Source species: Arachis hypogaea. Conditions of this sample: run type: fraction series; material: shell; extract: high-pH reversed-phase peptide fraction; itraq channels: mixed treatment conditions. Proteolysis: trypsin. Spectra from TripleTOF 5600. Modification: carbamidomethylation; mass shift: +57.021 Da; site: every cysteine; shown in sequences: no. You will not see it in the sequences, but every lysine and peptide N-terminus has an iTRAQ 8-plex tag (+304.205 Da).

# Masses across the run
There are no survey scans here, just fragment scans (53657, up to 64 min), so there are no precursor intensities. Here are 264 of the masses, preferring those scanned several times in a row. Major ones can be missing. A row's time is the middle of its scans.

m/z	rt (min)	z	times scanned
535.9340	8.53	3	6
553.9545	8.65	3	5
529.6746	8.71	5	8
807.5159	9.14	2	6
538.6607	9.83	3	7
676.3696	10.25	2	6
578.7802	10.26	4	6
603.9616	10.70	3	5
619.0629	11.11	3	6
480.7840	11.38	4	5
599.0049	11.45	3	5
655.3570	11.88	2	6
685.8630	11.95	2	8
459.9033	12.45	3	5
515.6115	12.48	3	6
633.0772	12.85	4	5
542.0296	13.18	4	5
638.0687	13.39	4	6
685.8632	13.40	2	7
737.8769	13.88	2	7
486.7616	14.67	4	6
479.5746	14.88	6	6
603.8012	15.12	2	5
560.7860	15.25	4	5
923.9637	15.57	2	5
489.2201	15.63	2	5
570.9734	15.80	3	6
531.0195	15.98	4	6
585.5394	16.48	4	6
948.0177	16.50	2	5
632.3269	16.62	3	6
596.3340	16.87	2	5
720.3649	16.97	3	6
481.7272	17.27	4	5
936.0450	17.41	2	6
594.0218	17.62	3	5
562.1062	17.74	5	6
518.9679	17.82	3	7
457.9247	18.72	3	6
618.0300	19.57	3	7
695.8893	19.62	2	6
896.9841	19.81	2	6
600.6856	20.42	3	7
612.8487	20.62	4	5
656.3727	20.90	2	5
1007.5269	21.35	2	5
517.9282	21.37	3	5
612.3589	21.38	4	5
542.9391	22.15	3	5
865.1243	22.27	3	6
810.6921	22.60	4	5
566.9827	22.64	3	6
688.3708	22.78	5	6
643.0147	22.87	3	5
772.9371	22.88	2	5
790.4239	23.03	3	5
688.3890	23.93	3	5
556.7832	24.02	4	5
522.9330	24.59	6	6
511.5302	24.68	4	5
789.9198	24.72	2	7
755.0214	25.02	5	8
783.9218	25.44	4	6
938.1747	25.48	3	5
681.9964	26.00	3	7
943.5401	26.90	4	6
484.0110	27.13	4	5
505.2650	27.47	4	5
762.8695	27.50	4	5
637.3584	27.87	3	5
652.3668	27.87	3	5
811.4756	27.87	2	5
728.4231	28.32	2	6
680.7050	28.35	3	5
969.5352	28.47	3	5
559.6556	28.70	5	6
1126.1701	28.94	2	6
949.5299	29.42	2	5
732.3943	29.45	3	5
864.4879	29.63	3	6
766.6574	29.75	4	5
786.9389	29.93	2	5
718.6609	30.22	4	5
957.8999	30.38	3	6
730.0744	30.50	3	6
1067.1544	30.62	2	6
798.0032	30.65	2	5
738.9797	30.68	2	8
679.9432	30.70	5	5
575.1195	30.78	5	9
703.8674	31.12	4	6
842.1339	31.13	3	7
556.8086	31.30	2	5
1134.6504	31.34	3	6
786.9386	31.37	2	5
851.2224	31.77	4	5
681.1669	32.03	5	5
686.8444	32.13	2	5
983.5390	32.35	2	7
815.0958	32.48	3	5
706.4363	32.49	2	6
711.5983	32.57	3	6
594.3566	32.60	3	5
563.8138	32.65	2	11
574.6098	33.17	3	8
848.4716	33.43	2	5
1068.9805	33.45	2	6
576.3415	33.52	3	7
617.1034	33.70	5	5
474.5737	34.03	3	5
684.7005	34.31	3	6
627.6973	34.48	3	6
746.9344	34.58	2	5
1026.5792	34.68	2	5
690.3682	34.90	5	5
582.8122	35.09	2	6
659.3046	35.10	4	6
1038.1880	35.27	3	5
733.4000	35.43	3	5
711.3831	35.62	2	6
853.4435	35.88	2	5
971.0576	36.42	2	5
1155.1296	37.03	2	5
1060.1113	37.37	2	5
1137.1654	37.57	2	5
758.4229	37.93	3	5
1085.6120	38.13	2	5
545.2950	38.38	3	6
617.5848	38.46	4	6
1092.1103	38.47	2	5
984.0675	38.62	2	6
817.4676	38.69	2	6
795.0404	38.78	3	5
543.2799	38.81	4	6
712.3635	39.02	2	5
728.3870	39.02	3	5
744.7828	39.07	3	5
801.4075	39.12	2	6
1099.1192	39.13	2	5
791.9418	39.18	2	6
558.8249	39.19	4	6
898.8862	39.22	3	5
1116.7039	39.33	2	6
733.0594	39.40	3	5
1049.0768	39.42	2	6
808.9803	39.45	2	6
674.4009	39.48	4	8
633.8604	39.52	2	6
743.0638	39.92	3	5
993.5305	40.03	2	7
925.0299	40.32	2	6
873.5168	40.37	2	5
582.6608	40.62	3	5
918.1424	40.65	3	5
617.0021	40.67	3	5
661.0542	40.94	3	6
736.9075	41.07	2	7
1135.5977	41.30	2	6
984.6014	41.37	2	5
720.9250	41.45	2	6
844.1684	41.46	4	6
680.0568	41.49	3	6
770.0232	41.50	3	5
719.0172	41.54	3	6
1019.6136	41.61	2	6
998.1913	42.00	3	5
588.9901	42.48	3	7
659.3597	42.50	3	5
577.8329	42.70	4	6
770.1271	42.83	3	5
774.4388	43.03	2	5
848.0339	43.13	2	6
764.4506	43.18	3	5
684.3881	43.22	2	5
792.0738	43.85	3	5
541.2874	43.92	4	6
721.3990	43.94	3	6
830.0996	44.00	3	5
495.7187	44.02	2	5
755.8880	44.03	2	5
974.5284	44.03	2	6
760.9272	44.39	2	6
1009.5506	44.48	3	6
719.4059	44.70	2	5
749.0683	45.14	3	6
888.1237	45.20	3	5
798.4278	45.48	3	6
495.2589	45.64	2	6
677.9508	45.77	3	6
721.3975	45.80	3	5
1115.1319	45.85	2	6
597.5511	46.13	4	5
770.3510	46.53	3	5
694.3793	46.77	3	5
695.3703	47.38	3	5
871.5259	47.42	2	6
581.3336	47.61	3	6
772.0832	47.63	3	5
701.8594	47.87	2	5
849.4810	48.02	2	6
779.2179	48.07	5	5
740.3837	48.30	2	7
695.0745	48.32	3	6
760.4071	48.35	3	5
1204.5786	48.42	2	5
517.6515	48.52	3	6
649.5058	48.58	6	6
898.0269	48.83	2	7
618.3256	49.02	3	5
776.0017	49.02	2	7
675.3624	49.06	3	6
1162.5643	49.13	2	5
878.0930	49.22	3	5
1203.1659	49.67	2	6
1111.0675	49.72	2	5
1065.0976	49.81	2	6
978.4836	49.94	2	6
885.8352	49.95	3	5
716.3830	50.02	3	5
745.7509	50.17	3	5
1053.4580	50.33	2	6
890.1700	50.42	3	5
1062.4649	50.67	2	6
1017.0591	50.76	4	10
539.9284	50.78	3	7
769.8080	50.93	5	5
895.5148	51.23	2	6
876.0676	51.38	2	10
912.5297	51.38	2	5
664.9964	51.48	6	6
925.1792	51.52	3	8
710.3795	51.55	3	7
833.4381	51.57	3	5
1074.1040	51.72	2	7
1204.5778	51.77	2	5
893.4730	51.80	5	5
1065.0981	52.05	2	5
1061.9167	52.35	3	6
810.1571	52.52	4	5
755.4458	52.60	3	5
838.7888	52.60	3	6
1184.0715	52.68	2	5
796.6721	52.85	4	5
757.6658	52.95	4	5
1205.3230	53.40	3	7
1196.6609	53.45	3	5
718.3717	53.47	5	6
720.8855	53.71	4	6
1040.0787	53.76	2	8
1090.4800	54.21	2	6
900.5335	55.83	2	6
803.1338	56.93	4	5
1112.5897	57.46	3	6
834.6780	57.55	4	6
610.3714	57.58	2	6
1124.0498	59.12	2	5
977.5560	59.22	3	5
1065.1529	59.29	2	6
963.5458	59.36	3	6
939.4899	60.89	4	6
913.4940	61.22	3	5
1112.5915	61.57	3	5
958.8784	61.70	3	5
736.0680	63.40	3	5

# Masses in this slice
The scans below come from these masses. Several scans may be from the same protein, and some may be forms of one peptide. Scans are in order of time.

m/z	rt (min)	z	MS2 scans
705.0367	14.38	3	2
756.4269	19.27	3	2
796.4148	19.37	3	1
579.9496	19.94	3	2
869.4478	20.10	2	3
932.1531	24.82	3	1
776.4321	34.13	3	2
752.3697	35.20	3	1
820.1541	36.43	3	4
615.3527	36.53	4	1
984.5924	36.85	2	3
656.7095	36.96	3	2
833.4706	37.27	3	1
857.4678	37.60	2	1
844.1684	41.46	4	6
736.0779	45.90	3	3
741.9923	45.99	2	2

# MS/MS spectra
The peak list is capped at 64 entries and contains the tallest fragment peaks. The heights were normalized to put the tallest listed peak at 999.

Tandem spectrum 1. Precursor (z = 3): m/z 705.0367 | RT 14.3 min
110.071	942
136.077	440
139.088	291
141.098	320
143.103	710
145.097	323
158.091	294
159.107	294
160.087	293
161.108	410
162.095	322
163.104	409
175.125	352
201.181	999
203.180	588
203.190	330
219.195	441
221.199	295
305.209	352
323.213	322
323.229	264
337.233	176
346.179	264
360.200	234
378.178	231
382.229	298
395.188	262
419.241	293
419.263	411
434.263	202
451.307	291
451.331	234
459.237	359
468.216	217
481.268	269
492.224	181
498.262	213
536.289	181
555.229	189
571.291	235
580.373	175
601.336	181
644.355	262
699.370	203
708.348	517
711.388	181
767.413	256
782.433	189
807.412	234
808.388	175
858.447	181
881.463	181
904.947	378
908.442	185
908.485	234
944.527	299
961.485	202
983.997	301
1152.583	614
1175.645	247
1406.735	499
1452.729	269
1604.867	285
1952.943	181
Leading candidate: NIEGSRPFTVQANYGR
Estimated probability: 99%
Fragment ions:
m/z 136.077: imm(Y)
m/z 158.091: y1-NH3
m/z 378.178: y3-NH3
m/z 419.263: b1
m/z 481.268: b6^2
m/z 492.224: y4-NH3
m/z 644.355: b3-NH3
m/z 699.370: precursor-NH3^3
m/z 708.348: y6
m/z 767.413: b11^2
m/z 807.412: y7
m/z 908.442: y8
m/z 944.527: b6-NH3
m/z 961.485: b15-NH3^2
m/z 1152.583: y10
m/z 1452.729: y13
m/z 1604.867: b12

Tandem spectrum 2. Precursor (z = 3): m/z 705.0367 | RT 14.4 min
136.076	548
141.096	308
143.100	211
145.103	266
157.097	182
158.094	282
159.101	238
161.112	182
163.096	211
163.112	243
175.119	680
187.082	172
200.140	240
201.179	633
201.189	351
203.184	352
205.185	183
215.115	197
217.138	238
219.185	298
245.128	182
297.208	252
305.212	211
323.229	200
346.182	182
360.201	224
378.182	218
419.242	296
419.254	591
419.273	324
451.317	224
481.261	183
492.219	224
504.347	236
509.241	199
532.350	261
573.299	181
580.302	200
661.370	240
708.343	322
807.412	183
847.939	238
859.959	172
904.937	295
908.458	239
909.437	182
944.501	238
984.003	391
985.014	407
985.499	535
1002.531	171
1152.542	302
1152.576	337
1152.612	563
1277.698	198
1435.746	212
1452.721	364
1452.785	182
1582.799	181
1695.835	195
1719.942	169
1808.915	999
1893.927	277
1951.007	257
Same precursor as scan 1 and at about the same time. Recurring here: that scan's b1, y6, y7, y8, y10 and y13.
Leading candidate: NIEGSRPFTVQANYGR
Estimated probability: 99%
Fragment ions:
m/z 136.076: imm(Y)
m/z 158.094: y1-NH3
m/z 175.119: y1
m/z 215.115: y2-NH3
m/z 305.212: whole tag
m/z 378.182: y3-NH3
m/z 419.254: b1
m/z 492.219: y4-NH3
m/z 504.347: a2
m/z 509.241: y4
m/z 573.299: int PFTVQ
m/z 661.370: b3
m/z 708.343: y6
m/z 807.412: y7
m/z 847.939: y15^2
m/z 859.959: b13^2
m/z 908.458: y8
m/z 944.501: b6-NH3
m/z 1152.576: y10
m/z 1452.721: y13

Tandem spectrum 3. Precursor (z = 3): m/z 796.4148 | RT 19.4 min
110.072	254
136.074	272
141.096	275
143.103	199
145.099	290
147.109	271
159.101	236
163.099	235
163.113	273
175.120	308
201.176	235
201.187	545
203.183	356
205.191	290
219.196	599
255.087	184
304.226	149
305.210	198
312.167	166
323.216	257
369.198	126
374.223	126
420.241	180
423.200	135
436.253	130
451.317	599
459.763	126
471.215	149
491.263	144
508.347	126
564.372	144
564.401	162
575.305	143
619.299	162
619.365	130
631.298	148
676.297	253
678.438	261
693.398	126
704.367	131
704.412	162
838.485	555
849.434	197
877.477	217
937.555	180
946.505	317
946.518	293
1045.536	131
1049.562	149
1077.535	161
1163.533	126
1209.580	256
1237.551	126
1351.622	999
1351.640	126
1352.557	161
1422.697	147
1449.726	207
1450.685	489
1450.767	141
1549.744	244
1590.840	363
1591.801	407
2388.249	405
Leading candidate: MREPQMCNVVCNLK
Estimated probability: 99%
Fragment ions:
m/z 305.210: whole tag
m/z 436.253: b1
m/z 451.317: y1
m/z 564.401: y2
m/z 619.299: b7^2
m/z 678.438: y3
m/z 693.398: a3
m/z 704.367: b3-NH3
m/z 838.485: y4
m/z 937.555: y5
m/z 946.505: b5
m/z 1077.535: b6
m/z 1351.622: b8
m/z 1422.697: a9
m/z 1450.685: b9
m/z 1549.744: b10

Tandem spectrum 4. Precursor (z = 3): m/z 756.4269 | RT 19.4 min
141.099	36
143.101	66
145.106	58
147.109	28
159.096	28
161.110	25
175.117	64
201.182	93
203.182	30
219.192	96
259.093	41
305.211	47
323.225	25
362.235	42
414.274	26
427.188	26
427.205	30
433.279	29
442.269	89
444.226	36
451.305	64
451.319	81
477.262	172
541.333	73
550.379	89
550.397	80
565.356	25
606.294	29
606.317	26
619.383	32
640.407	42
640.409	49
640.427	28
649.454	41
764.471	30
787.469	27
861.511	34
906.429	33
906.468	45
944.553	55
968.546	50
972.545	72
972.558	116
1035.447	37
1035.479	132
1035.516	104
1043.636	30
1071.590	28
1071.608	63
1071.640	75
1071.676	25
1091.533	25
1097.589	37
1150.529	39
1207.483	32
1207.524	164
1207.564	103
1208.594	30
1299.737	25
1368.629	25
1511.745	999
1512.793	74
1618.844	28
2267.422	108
Leading candidate: HVVFGQVVEGM[Oxidation]DVVK
Estimated probability: 98%
Fragment ions:
m/z 305.211: whole tag
m/z 414.274: a1
m/z 442.269: b1
m/z 451.319: y1
m/z 541.333: b2
m/z 550.379: y2
m/z 640.409: b3
m/z 649.454: y3
m/z 764.471: y4
m/z 787.469: b4
m/z 968.546: y6
m/z 972.558: b6
m/z 1043.636: a7
m/z 1071.640: b7
m/z 1097.589: y7
m/z 1299.737: b9
m/z 1618.844: b12

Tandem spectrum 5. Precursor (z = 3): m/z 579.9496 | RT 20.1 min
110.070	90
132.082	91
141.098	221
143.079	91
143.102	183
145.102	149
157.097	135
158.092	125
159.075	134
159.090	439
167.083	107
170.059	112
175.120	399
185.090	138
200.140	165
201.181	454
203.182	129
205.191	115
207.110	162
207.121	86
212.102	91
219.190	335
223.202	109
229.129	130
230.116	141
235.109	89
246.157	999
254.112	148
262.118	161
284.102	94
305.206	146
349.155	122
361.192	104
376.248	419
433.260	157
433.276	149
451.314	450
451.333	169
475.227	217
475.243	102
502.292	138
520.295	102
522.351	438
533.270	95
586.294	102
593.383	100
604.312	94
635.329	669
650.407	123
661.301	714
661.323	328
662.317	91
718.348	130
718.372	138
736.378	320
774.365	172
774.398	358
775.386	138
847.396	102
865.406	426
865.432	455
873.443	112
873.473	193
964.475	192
Leading candidate: AGSDTEVLWNDAR
Estimated probability: 99%
Fragment ions:
m/z 158.092: y1-NH3
m/z 159.090: imm(W)
m/z 175.120: y1
m/z 229.129: y2-NH3
m/z 246.157: y2
m/z 376.248: b1
m/z 433.276: b2
m/z 475.227: y4
m/z 502.292: b3-H2O
m/z 520.295: b3
m/z 635.329: b4
m/z 661.301: y5
m/z 718.372: b5-H2O
m/z 736.378: b5
m/z 774.398: y6
m/z 847.396: b6-H2O
m/z 865.432: b6
m/z 873.443: y7
m/z 964.475: b7

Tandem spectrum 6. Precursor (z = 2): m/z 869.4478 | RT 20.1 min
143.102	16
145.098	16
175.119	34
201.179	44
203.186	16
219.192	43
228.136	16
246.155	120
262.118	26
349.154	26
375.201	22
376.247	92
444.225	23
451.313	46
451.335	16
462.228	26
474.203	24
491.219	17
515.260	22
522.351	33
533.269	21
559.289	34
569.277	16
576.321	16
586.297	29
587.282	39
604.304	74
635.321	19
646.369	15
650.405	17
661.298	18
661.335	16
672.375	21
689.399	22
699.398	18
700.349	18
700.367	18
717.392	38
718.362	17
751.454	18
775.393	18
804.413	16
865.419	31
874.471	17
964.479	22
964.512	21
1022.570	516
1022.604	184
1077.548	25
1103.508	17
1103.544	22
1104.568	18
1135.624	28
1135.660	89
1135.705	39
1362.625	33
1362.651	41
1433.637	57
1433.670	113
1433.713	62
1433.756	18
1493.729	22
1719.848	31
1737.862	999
The same neutral mass as scan 5, in a different charge state and at about the same time. Recurring here: scan 5's b1, b4, b6, b7, y1, y2 and y5.
Leading candidate: AGSDTEVLWNDAR
Estimated probability: 90%
Fragment ions:
m/z 175.119: y1
m/z 246.155: y2
m/z 376.247: b1
m/z 635.321: b4
m/z 661.298: y5
m/z 718.362: b5-H2O
m/z 865.419: b6
m/z 964.479: b7
m/z 1103.544: y9
m/z 1362.625: y12
m/z 1737.862: precursor

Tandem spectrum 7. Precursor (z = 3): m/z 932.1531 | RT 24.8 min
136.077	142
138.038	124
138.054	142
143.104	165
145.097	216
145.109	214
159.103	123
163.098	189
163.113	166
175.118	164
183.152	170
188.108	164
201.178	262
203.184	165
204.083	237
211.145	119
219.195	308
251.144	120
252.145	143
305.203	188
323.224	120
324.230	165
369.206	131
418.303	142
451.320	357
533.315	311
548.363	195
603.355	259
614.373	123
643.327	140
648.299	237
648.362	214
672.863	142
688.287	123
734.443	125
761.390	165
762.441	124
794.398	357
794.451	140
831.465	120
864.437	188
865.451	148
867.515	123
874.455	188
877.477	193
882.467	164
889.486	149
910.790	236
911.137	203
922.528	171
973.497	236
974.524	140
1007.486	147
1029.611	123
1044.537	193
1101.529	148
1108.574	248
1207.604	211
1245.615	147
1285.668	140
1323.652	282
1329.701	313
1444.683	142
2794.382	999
Leading candidate: KYEAEDQDVSM[Oxidation]LLSEQER
Estimated probability: 90%
Fragment ions:
m/z 136.077: imm(Y)
m/z 175.118: y1
m/z 648.299: y5
m/z 672.863: b6^2
m/z 761.390: y6
m/z 794.398: b8^2
m/z 874.455: y7
m/z 1029.611: b3
m/z 1108.574: b14-H2O^2
m/z 1207.604: y10
m/z 2794.382: precursor

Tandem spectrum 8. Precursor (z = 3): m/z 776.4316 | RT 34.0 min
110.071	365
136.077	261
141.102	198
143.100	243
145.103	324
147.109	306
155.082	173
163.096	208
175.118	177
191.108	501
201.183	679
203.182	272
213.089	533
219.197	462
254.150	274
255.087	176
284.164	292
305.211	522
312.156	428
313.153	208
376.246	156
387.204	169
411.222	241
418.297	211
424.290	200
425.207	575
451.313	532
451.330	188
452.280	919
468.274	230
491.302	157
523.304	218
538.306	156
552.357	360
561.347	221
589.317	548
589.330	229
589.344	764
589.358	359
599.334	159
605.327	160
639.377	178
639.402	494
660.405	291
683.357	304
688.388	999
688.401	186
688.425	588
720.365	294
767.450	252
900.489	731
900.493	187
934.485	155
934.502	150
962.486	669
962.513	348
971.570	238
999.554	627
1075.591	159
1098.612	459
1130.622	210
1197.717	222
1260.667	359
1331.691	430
Leading candidate: FHVPDVVVSEFQSTK
Estimated probability: 99%
Fragment ions:
m/z 110.071: imm(H)
m/z 305.211: whole tag
m/z 312.156: int VPD
m/z 411.222: int VPDV
m/z 424.290: a1
m/z 451.313: y1
m/z 452.280: b1
m/z 552.357: y2
m/z 561.347: a2
m/z 589.344: b2
m/z 639.402: y3
m/z 660.405: a3
m/z 688.401: b3
m/z 767.450: y4
m/z 900.489: b5
m/z 999.554: b6
m/z 1098.612: b7
m/z 1130.622: y7
m/z 1197.717: b8

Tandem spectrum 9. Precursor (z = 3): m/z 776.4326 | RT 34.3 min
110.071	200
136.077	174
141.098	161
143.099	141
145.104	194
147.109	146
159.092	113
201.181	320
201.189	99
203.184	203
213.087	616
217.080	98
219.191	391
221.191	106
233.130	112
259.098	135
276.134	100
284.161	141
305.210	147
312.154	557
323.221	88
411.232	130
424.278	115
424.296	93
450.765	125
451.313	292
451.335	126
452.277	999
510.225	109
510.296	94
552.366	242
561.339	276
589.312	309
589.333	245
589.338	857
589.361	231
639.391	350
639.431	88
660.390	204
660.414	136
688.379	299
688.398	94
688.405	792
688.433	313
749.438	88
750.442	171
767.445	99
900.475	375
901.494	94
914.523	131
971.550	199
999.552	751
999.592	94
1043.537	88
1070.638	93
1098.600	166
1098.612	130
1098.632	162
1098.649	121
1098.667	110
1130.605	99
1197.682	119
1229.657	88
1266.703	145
Same precursor as scan 8 and at about the same time. Shared peaks include scan 8's b5, b6, b7, y1, y2, y3, y4 and y7.
Leading candidate: FHVPDVVVSEFQSTK
Estimated probability: 99%
Fragment ions:
m/z 110.071: imm(H)
m/z 213.087: int PD
m/z 217.080: int SE
m/z 276.134: int FQ
m/z 305.210: whole tag
m/z 312.154: int VPD
m/z 424.278: a1
m/z 451.313: y1
m/z 452.277: b1
m/z 552.366: y2
m/z 561.339: a2
m/z 589.338: b2
m/z 639.391: y3
m/z 660.414: a3
m/z 688.405: b3
m/z 749.438: y4-H2O
m/z 750.442: y4-NH3
m/z 767.445: y4
m/z 900.475: b5
m/z 914.523: y5
m/z 971.550: a6
m/z 999.552: b6
m/z 1098.632: b7
m/z 1130.605: y7
m/z 1197.682: b8
m/z 1229.657: y8
m/z 1266.703: b9-H2O

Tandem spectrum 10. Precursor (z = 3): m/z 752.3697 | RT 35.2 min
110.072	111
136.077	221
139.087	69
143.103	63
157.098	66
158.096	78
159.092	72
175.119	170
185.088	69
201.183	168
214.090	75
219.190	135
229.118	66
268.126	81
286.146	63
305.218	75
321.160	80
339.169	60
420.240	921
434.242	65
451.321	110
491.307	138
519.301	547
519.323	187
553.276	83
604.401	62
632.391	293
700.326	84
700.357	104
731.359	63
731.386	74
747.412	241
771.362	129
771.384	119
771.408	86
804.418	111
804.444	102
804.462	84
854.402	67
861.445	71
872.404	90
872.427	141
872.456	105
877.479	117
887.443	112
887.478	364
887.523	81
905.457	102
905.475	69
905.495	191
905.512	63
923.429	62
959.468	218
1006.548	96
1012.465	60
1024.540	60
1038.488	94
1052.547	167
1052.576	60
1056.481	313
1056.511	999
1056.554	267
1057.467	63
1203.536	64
Leading candidate: DVLDGTFM[Oxidation]PSTAFTGGYR
Estimated probability: 99%
Fragment ions:
m/z 136.077: imm(Y)
m/z 175.119: y1
m/z 229.118: int LD
m/z 321.160: y2-NH3
m/z 420.240: b1
m/z 491.307: a2
m/z 519.301: b2
m/z 553.276: y5
m/z 604.401: a3
m/z 632.391: b3
m/z 747.412: b4
m/z 771.384: y7
m/z 804.444: b5
m/z 854.402: y8-H2O
m/z 872.427: y8
m/z 887.478: b6-H2O
m/z 905.495: b6
m/z 959.468: y9
m/z 1038.488: y10-H2O
m/z 1052.547: b7
m/z 1056.511: y10
m/z 1203.536: y11

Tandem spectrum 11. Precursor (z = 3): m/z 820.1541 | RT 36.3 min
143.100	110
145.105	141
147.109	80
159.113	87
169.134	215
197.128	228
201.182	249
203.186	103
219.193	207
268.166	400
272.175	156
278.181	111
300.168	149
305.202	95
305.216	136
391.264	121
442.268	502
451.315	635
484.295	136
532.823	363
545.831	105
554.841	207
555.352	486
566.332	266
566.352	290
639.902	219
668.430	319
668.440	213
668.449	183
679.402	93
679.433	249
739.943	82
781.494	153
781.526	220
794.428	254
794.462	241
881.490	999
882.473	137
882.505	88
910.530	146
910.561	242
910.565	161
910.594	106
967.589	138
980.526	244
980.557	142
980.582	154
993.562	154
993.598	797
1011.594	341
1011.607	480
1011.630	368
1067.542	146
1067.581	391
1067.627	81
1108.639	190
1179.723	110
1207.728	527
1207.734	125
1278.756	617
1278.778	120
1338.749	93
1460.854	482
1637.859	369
Leading candidate: HILLETPVALSVSDLDK
Estimated probability: 99%
Fragment ions:
m/z 169.134: int PV-CO
m/z 197.128: int PV
m/z 268.166: int PVA
m/z 278.181: b2^2
m/z 391.264: b4^2
m/z 442.268: b1
m/z 451.315: y1
m/z 545.831: b7-H2O^2
m/z 554.841: b7^2
m/z 555.352: b2
m/z 566.352: y2
m/z 639.902: b9^2
m/z 668.440: b3
m/z 679.433: y3
m/z 739.943: b11^2
m/z 781.526: b4
m/z 794.462: y4
m/z 881.490: y5
m/z 910.565: b5
m/z 980.557: y6
m/z 993.598: b6-H2O
m/z 1011.607: b6
m/z 1067.581: y7
m/z 1207.734: b8
m/z 1278.778: b9
m/z 1460.854: b11-H2O

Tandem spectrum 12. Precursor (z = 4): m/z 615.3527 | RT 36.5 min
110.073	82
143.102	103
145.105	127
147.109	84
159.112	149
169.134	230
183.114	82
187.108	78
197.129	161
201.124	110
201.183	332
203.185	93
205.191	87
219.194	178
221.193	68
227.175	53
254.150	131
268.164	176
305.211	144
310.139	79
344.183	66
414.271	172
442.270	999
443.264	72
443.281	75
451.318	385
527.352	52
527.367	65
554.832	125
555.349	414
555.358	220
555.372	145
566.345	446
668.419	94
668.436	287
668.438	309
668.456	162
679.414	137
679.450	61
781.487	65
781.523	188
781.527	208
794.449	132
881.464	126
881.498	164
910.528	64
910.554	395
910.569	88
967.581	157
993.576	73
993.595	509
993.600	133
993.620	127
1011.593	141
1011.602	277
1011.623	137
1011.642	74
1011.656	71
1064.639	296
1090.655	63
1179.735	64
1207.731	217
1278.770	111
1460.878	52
Same neutral mass as scan 11, in a different charge state and at about the same time. Recurring here: scan 11's b6, b7^2, b8, b9, y1, y2, y4 and y5.
Leading candidate: HILLETPVALSVSDLDK
Estimated probability: 99%
Fragment ions:
m/z 110.073: imm(H)
m/z 268.164: int PVA
m/z 305.211: whole tag
m/z 344.183: int LET
m/z 414.271: a1
m/z 442.270: b1
m/z 451.318: y1
m/z 527.367: a2
m/z 554.832: b7^2
m/z 555.358: b2
m/z 566.345: y2
m/z 668.438: b3
m/z 781.523: b4
m/z 794.449: y4
m/z 881.498: y5
m/z 910.569: b5
m/z 993.600: b6-H2O
m/z 1011.623: b6
m/z 1090.655: b7-H2O
m/z 1179.735: a8
m/z 1207.731: b8
m/z 1278.770: b9
m/z 1460.878: b11-H2O

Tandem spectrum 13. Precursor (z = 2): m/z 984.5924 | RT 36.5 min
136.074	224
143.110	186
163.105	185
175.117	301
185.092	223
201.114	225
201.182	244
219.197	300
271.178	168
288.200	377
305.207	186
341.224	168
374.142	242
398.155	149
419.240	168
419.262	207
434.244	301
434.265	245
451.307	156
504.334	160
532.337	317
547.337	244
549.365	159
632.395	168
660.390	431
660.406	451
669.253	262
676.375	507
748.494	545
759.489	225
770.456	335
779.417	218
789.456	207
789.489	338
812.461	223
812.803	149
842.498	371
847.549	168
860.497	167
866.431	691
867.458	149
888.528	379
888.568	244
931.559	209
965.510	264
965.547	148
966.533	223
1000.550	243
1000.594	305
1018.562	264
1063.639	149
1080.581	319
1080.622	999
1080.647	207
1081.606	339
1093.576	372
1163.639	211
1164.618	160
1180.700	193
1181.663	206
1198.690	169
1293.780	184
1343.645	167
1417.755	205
Leading candidate: ELELVPNVPQVSLAR
Estimated probability: 90%
Fragment ions:
m/z 175.117: y1
m/z 341.224: y3-H2O
m/z 434.244: b1
m/z 547.337: b2
m/z 676.375: b3
m/z 770.456: y7
m/z 789.456: b4
m/z 888.528: b5
m/z 965.547: y9-H2O
m/z 966.533: y9-NH3
m/z 1080.622: y10
m/z 1081.606: b7-H2O
m/z 1180.700: b8-H2O
m/z 1181.663: b8-NH3
m/z 1198.690: b8

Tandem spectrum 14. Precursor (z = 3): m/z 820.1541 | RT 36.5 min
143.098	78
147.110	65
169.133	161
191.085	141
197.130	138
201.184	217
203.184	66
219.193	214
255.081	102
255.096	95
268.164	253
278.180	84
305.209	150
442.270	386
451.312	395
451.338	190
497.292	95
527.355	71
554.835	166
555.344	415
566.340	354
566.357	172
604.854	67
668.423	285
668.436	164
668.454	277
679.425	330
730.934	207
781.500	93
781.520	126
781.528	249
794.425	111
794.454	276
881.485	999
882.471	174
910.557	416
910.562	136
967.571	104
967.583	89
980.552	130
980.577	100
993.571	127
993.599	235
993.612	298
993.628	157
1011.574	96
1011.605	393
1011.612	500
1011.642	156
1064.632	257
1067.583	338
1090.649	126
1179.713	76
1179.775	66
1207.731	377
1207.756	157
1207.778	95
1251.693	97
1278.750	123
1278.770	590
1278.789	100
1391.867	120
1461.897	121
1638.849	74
Same precursor as scan 11 and at about the same time. Shared peaks include that scan's b9, y1, y2, y3, y4, y5, y6 and y7.
Leading candidate: HILLETPVALSVSDLDK
Estimated probability: 99%
Fragment ions:
m/z 169.133: int PV-CO
m/z 197.130: int PV
m/z 268.164: int PVA
m/z 278.180: b2^2
m/z 305.209: whole tag
m/z 442.270: b1
m/z 451.312: y1
m/z 527.355: a2
m/z 554.835: b7^2
m/z 566.340: y2
m/z 668.436: b3
m/z 679.425: y3
m/z 730.934: b11-H2O^2
m/z 781.520: b4
m/z 794.454: y4
m/z 881.485: y5
m/z 910.562: b5
m/z 980.552: y6
m/z 993.599: b6-H2O
m/z 1011.612: b6
m/z 1067.583: y7
m/z 1090.649: b7-H2O
m/z 1207.731: b8
m/z 1251.693: y9
m/z 1278.770: b9
m/z 1391.867: b10

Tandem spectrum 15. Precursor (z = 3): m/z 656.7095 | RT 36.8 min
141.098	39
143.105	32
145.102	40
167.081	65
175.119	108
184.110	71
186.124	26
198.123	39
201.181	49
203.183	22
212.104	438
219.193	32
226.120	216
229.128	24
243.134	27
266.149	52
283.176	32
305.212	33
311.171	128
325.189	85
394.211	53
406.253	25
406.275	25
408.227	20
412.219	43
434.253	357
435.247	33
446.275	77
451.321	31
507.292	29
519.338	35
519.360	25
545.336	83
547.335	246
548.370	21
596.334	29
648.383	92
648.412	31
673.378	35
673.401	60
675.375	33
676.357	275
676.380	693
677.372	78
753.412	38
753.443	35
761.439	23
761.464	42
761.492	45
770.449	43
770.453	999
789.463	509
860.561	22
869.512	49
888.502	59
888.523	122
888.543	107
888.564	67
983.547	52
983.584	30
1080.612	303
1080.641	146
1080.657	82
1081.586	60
The same neutral mass as scan 13, in a different charge state and at about the same time. The peaks in common include that scan's b1, b2, b3, b4, b5, y1, y7 and y10.
Leading candidate: ELELVPNVPQVSLAR
Estimated probability: 99%
Fragment ions:
m/z 175.119: y1
m/z 198.123: int PQ-CO
m/z 212.104: int PN
m/z 226.120: int PQ
m/z 229.128: y2-NH3
m/z 243.134: int LE
m/z 305.212: whole tag
m/z 311.171: int VPN
m/z 406.253: a1
m/z 412.219: int PQVS
m/z 434.253: b1
m/z 446.275: y4
m/z 519.338: a2
m/z 545.336: y5
m/z 547.335: b2
m/z 596.334: int PQVSLA
m/z 648.383: a3
m/z 673.401: y6
m/z 676.380: b3
m/z 753.412: y7-NH3
m/z 761.464: a4
m/z 770.453: y7
m/z 789.463: b4
m/z 869.512: y8
m/z 888.543: b5
m/z 983.547: y9
m/z 1080.612: y10

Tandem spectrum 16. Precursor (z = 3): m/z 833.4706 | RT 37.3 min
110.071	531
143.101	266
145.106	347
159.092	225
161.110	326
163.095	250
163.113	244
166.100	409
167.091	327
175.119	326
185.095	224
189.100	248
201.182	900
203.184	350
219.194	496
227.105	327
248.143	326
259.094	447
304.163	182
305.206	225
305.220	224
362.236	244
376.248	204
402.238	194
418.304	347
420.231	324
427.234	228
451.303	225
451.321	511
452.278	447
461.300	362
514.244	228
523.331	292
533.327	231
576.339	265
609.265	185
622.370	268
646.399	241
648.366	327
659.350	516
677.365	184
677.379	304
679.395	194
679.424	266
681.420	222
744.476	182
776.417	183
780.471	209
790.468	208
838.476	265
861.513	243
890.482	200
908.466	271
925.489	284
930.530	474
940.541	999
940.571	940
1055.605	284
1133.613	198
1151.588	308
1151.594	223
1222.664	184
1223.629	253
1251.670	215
Leading candidate: FAVTDSPEAPLVIATPMK picked at isotope +3
Estimated probability: 60%
Next best: other (prob. 40%)
Fragment ions:
m/z 451.321: y1
m/z 452.278: b1
m/z 523.331: y7-H2O^2
m/z 679.424: y3
m/z 780.471: y4
m/z 838.476: b5
m/z 925.489: b6
m/z 1151.588: b8

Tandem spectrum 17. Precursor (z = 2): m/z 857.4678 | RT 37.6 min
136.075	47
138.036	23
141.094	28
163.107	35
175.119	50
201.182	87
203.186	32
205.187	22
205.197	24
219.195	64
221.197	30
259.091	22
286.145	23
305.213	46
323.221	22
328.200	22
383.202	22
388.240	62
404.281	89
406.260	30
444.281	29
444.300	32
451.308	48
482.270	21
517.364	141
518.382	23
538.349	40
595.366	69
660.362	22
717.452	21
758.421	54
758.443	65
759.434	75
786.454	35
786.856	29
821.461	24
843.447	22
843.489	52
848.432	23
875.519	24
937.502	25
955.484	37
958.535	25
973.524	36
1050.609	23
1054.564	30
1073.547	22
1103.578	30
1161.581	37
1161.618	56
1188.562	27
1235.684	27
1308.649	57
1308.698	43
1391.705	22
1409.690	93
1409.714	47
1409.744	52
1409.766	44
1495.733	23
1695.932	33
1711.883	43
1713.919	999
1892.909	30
Leading candidate: TFGMDVVSEVGLR
Estimated probability: 90%
Fragment ions:
m/z 175.119: y1
m/z 305.213: whole tag
m/z 328.200: y3-NH3
m/z 406.260: b1
m/z 444.300: y4
m/z 660.362: y6
m/z 759.434: y7
m/z 955.484: b6
m/z 973.524: y9
m/z 1054.564: b7
m/z 1161.581: y11
m/z 1308.649: y12
m/z 1713.919: precursor

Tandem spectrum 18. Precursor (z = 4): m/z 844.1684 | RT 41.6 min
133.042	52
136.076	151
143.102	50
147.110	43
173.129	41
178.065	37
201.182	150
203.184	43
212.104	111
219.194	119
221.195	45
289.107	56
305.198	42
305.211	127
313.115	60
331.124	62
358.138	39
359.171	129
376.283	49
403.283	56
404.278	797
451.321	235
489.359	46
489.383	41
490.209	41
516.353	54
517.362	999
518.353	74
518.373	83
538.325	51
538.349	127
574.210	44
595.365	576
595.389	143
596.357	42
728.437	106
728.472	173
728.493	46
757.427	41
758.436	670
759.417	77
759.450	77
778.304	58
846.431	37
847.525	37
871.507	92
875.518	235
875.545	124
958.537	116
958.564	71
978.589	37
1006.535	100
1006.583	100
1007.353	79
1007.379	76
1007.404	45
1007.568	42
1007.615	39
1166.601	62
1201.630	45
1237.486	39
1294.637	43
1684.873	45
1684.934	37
Leading candidate: VIPNFMCQGGDFTAGN[Deamidated]GTGGESIYGSK
Estimated probability: 55%
Next best: VIPNFMCQGGDFTAGNGTGGESIYGSK picked at isotope +1 (prob. 35%)
The extra dalton could be deamidation or an isotope peak.
Fragment ions for the leading candidate:
m/z 133.042: imm(C(cam))
m/z 136.076: imm(Y)
m/z 212.104: int PN
m/z 305.211: whole tag
m/z 331.124: int GN[Deamidated]GT
m/z 359.171: int PNF
m/z 376.283: a1
m/z 404.278: b1
m/z 451.321: y1
m/z 490.209: int PNFM
m/z 517.362: b2
m/z 538.349: y2
m/z 595.365: y3
m/z 728.472: b4
m/z 758.436: y4
m/z 871.507: y5
m/z 875.518: b5
m/z 958.564: y6
m/z 1006.583: b6
m/z 1166.601: b7
m/z 1201.630: y9
m/z 1294.637: b8

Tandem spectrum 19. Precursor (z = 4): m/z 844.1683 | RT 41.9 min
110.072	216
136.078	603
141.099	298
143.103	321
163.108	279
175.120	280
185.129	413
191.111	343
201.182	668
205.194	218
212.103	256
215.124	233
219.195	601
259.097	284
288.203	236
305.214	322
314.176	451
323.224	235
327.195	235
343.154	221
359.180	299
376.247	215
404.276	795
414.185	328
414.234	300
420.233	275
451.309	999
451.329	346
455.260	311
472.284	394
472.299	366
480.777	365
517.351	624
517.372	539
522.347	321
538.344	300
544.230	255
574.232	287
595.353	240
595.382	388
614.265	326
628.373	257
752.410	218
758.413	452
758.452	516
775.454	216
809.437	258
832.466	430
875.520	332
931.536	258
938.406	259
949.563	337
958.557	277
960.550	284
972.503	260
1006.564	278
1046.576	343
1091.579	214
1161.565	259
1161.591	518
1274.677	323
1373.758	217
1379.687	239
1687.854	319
Leading candidate: VIPNFMCQGGDFTAGN[Deamidated]GTGGESIYGSK
Estimated probability: 50%
Next best: VIPNFMCQGGDFTAGNGTGGESIYGSK picked at isotope +1 (prob. 35%); other (prob. 15%)
The extra dalton could be deamidation or an isotope peak.
Fragment ions for the leading candidate:
m/z 136.078: imm(Y)
m/z 404.276: b1
m/z 451.309: y1
m/z 517.372: b2
m/z 538.344: y2
m/z 595.382: y3
m/z 875.520: b5
m/z 958.557: y6
m/z 1006.564: b6

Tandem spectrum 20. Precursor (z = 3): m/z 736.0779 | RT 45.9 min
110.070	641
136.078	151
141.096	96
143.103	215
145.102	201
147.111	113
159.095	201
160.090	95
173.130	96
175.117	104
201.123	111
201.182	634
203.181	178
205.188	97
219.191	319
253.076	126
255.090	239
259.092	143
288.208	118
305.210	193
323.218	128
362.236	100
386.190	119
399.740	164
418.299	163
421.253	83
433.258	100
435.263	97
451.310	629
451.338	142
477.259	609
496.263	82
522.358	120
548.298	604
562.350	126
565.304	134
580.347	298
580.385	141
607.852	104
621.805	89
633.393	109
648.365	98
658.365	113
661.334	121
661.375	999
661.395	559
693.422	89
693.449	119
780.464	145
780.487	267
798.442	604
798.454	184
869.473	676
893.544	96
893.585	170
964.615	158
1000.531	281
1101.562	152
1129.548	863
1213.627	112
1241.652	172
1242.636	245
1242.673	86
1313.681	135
Leading candidate: GDALHAMELALSLEK
Estimated probability: 99%
Fragment ions:
m/z 110.070: imm(H)
m/z 173.130: int LS-CO
m/z 201.123: int LS
m/z 305.210: whole tag
m/z 362.236: b1
m/z 451.310: y1
m/z 477.259: b2
m/z 548.298: b3
m/z 562.350: y2-H2O
m/z 661.375: b4
m/z 693.449: y3
m/z 780.487: y4
m/z 798.442: b5
m/z 869.473: b6
m/z 893.544: y5
m/z 964.615: y6
m/z 1000.531: b7
m/z 1101.562: a8
m/z 1129.548: b8
m/z 1242.636: b9
m/z 1313.681: b10

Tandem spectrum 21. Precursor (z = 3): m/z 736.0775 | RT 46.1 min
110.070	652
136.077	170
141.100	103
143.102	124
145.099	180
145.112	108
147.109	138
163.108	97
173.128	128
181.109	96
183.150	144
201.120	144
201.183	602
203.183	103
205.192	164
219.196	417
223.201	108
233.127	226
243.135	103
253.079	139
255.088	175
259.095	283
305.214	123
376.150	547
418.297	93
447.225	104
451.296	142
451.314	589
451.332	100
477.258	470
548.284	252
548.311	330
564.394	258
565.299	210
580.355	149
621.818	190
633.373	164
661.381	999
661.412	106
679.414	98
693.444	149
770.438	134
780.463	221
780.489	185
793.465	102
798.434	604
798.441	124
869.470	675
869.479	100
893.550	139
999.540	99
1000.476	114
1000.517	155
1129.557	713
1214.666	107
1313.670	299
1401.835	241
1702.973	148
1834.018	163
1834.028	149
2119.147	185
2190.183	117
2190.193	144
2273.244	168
The same precursor as scan 20 and at about the same time. Shared peaks include that scan's b6, b7, b8, b10, y1, y3, y4 and y5.
Leading candidate: GDALHAMELALSLEK
Estimated probability: 99%
Fragment ions:
m/z 110.070: imm(H)
m/z 451.314: y1
m/z 477.258: b2
m/z 580.355: y2
m/z 621.818: b9^2
m/z 661.381: b4
m/z 693.444: y3
m/z 770.438: a5
m/z 780.489: y4
m/z 798.441: b5
m/z 869.470: b14-H2O^2
m/z 869.479: b6
m/z 893.550: y5
m/z 1000.517: b7
m/z 1129.557: b8
m/z 1313.670: b10
Likely also present: RQPEGPKPGFMVEGATLETVTPIPYDVVNDLK [z=6] - y4 793.465, b7 1401.835, b10 1702.973, b11 1834.018, b14 2119.147, b15 2190.183

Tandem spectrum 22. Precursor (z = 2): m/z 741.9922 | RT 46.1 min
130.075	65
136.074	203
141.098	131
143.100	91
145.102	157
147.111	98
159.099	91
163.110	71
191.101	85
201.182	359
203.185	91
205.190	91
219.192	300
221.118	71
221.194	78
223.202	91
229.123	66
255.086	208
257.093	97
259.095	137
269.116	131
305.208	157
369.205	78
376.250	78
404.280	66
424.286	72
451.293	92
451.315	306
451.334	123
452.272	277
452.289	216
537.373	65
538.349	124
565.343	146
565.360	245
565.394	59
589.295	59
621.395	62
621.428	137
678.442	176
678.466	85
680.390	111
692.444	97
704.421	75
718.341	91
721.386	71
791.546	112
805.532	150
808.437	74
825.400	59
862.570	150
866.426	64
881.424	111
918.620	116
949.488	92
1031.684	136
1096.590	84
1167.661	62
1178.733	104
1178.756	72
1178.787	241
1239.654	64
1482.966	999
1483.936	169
Leading candidate: FIILAGLK
Estimated probability: 99%
Fragment ions:
m/z 424.286: a1
m/z 451.293: y6-NH3^2
m/z 451.315: y1
m/z 452.289: b1
m/z 537.373: a2
m/z 565.360: b2
m/z 621.428: y3
m/z 678.442: b3
m/z 692.444: y4
m/z 791.546: b4
m/z 805.532: y5
m/z 862.570: b5
m/z 918.620: y6

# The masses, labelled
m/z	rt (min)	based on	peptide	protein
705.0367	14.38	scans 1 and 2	NIEGSRPFTVQANYGR	Pyruvate kinase (A0A445D8A1)
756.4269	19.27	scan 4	HVVFGQVVEGM[Oxidation]DVVK	a variant or close relative of CYC
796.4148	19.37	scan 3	MREPQMCNVVCNLK	Transmembrane 9 superfamily member (A0A444X5Y2)
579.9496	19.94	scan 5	AGSDTEVLWNDAR	Eukaryotic translation initiation factor 3 subunit B (A0A444X619)
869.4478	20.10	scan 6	AGSDTEVLWNDAR	Eukaryotic translation initiation factor 3 subunit B (A0A444X619)
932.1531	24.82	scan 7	KYEAEDQDVSM[Oxidation]LLSEQER	Eukaryotic translation initiation factor 3 subunit B (A0A444X619)
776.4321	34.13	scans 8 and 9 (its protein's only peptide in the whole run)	FHVPDVVVSEFQSTK	Probable glucan 1,3-alpha-glucosidase (A0A444XX03) (rests on one peptide)
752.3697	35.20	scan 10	DVLDGTFM[Oxidation]PSTAFTGGYR	Allene oxide synthase (A0A445E3T0)
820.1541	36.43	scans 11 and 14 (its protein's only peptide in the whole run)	HILLETPVALSVSDLDK	Uncharacterized protein (A0A445CYG4) (rests on one peptide)
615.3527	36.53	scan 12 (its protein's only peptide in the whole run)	HILLETPVALSVSDLDK	Uncharacterized protein (A0A445CYG4) (rests on one peptide)
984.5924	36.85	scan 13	ELELVPNVPQVSLAR	Ferritin (A0A444YDN1)
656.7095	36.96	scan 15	ELELVPNVPQVSLAR	Ferritin (A0A444YDN1)
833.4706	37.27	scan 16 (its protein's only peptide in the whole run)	FAVTDSPEAPLVIATPMK picked at isotope +3 (uncertain)	Uncharacterized protein (A0A445BSA2), if the peptide is right (rests on one peptide)
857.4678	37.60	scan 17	TFGMDVVSEVGLR	Pyruvate kinase (A0A445D8A1)
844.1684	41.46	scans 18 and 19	VIPNFMCQGGDFTAGN[Deamidated]GTGGESIYGSK (uncertain)	CYC
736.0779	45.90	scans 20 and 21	GDALHAMELALSLEK	Ferritin (A0A444YDN1)
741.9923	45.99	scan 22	FIILAGLK	Eukaryotic translation initiation factor 3 subunit B (A0A444X619)

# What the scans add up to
- Scans 1, 2 and 17: 2 peptides of Pyruvate kinase (Ahy_A05g025079, A0A445D8A1). These scans cover residues 64-76 and 179-194 of its 569 residues.
- Scans 4, 18 and 19: 2 peptides of Peptidyl-prolyl cis-trans isomerase (CYC, G9HPX8) or of its close relatives.
- Scans 5, 6, 7 and 22: 3 peptides of Eukaryotic translation initiation factor 3 subunit B (Ahy_B10g104643, A0A444X619). These scans cover residues 189-201, 527-534 and 634-651 of its 717 residues.
- Scans 13, 15, 20 and 21: 2 peptides of Ferritin (Ahy_B07g088053, A0A444YDN1). These scans cover residues 75-89 and 178-192 of its 262 residues.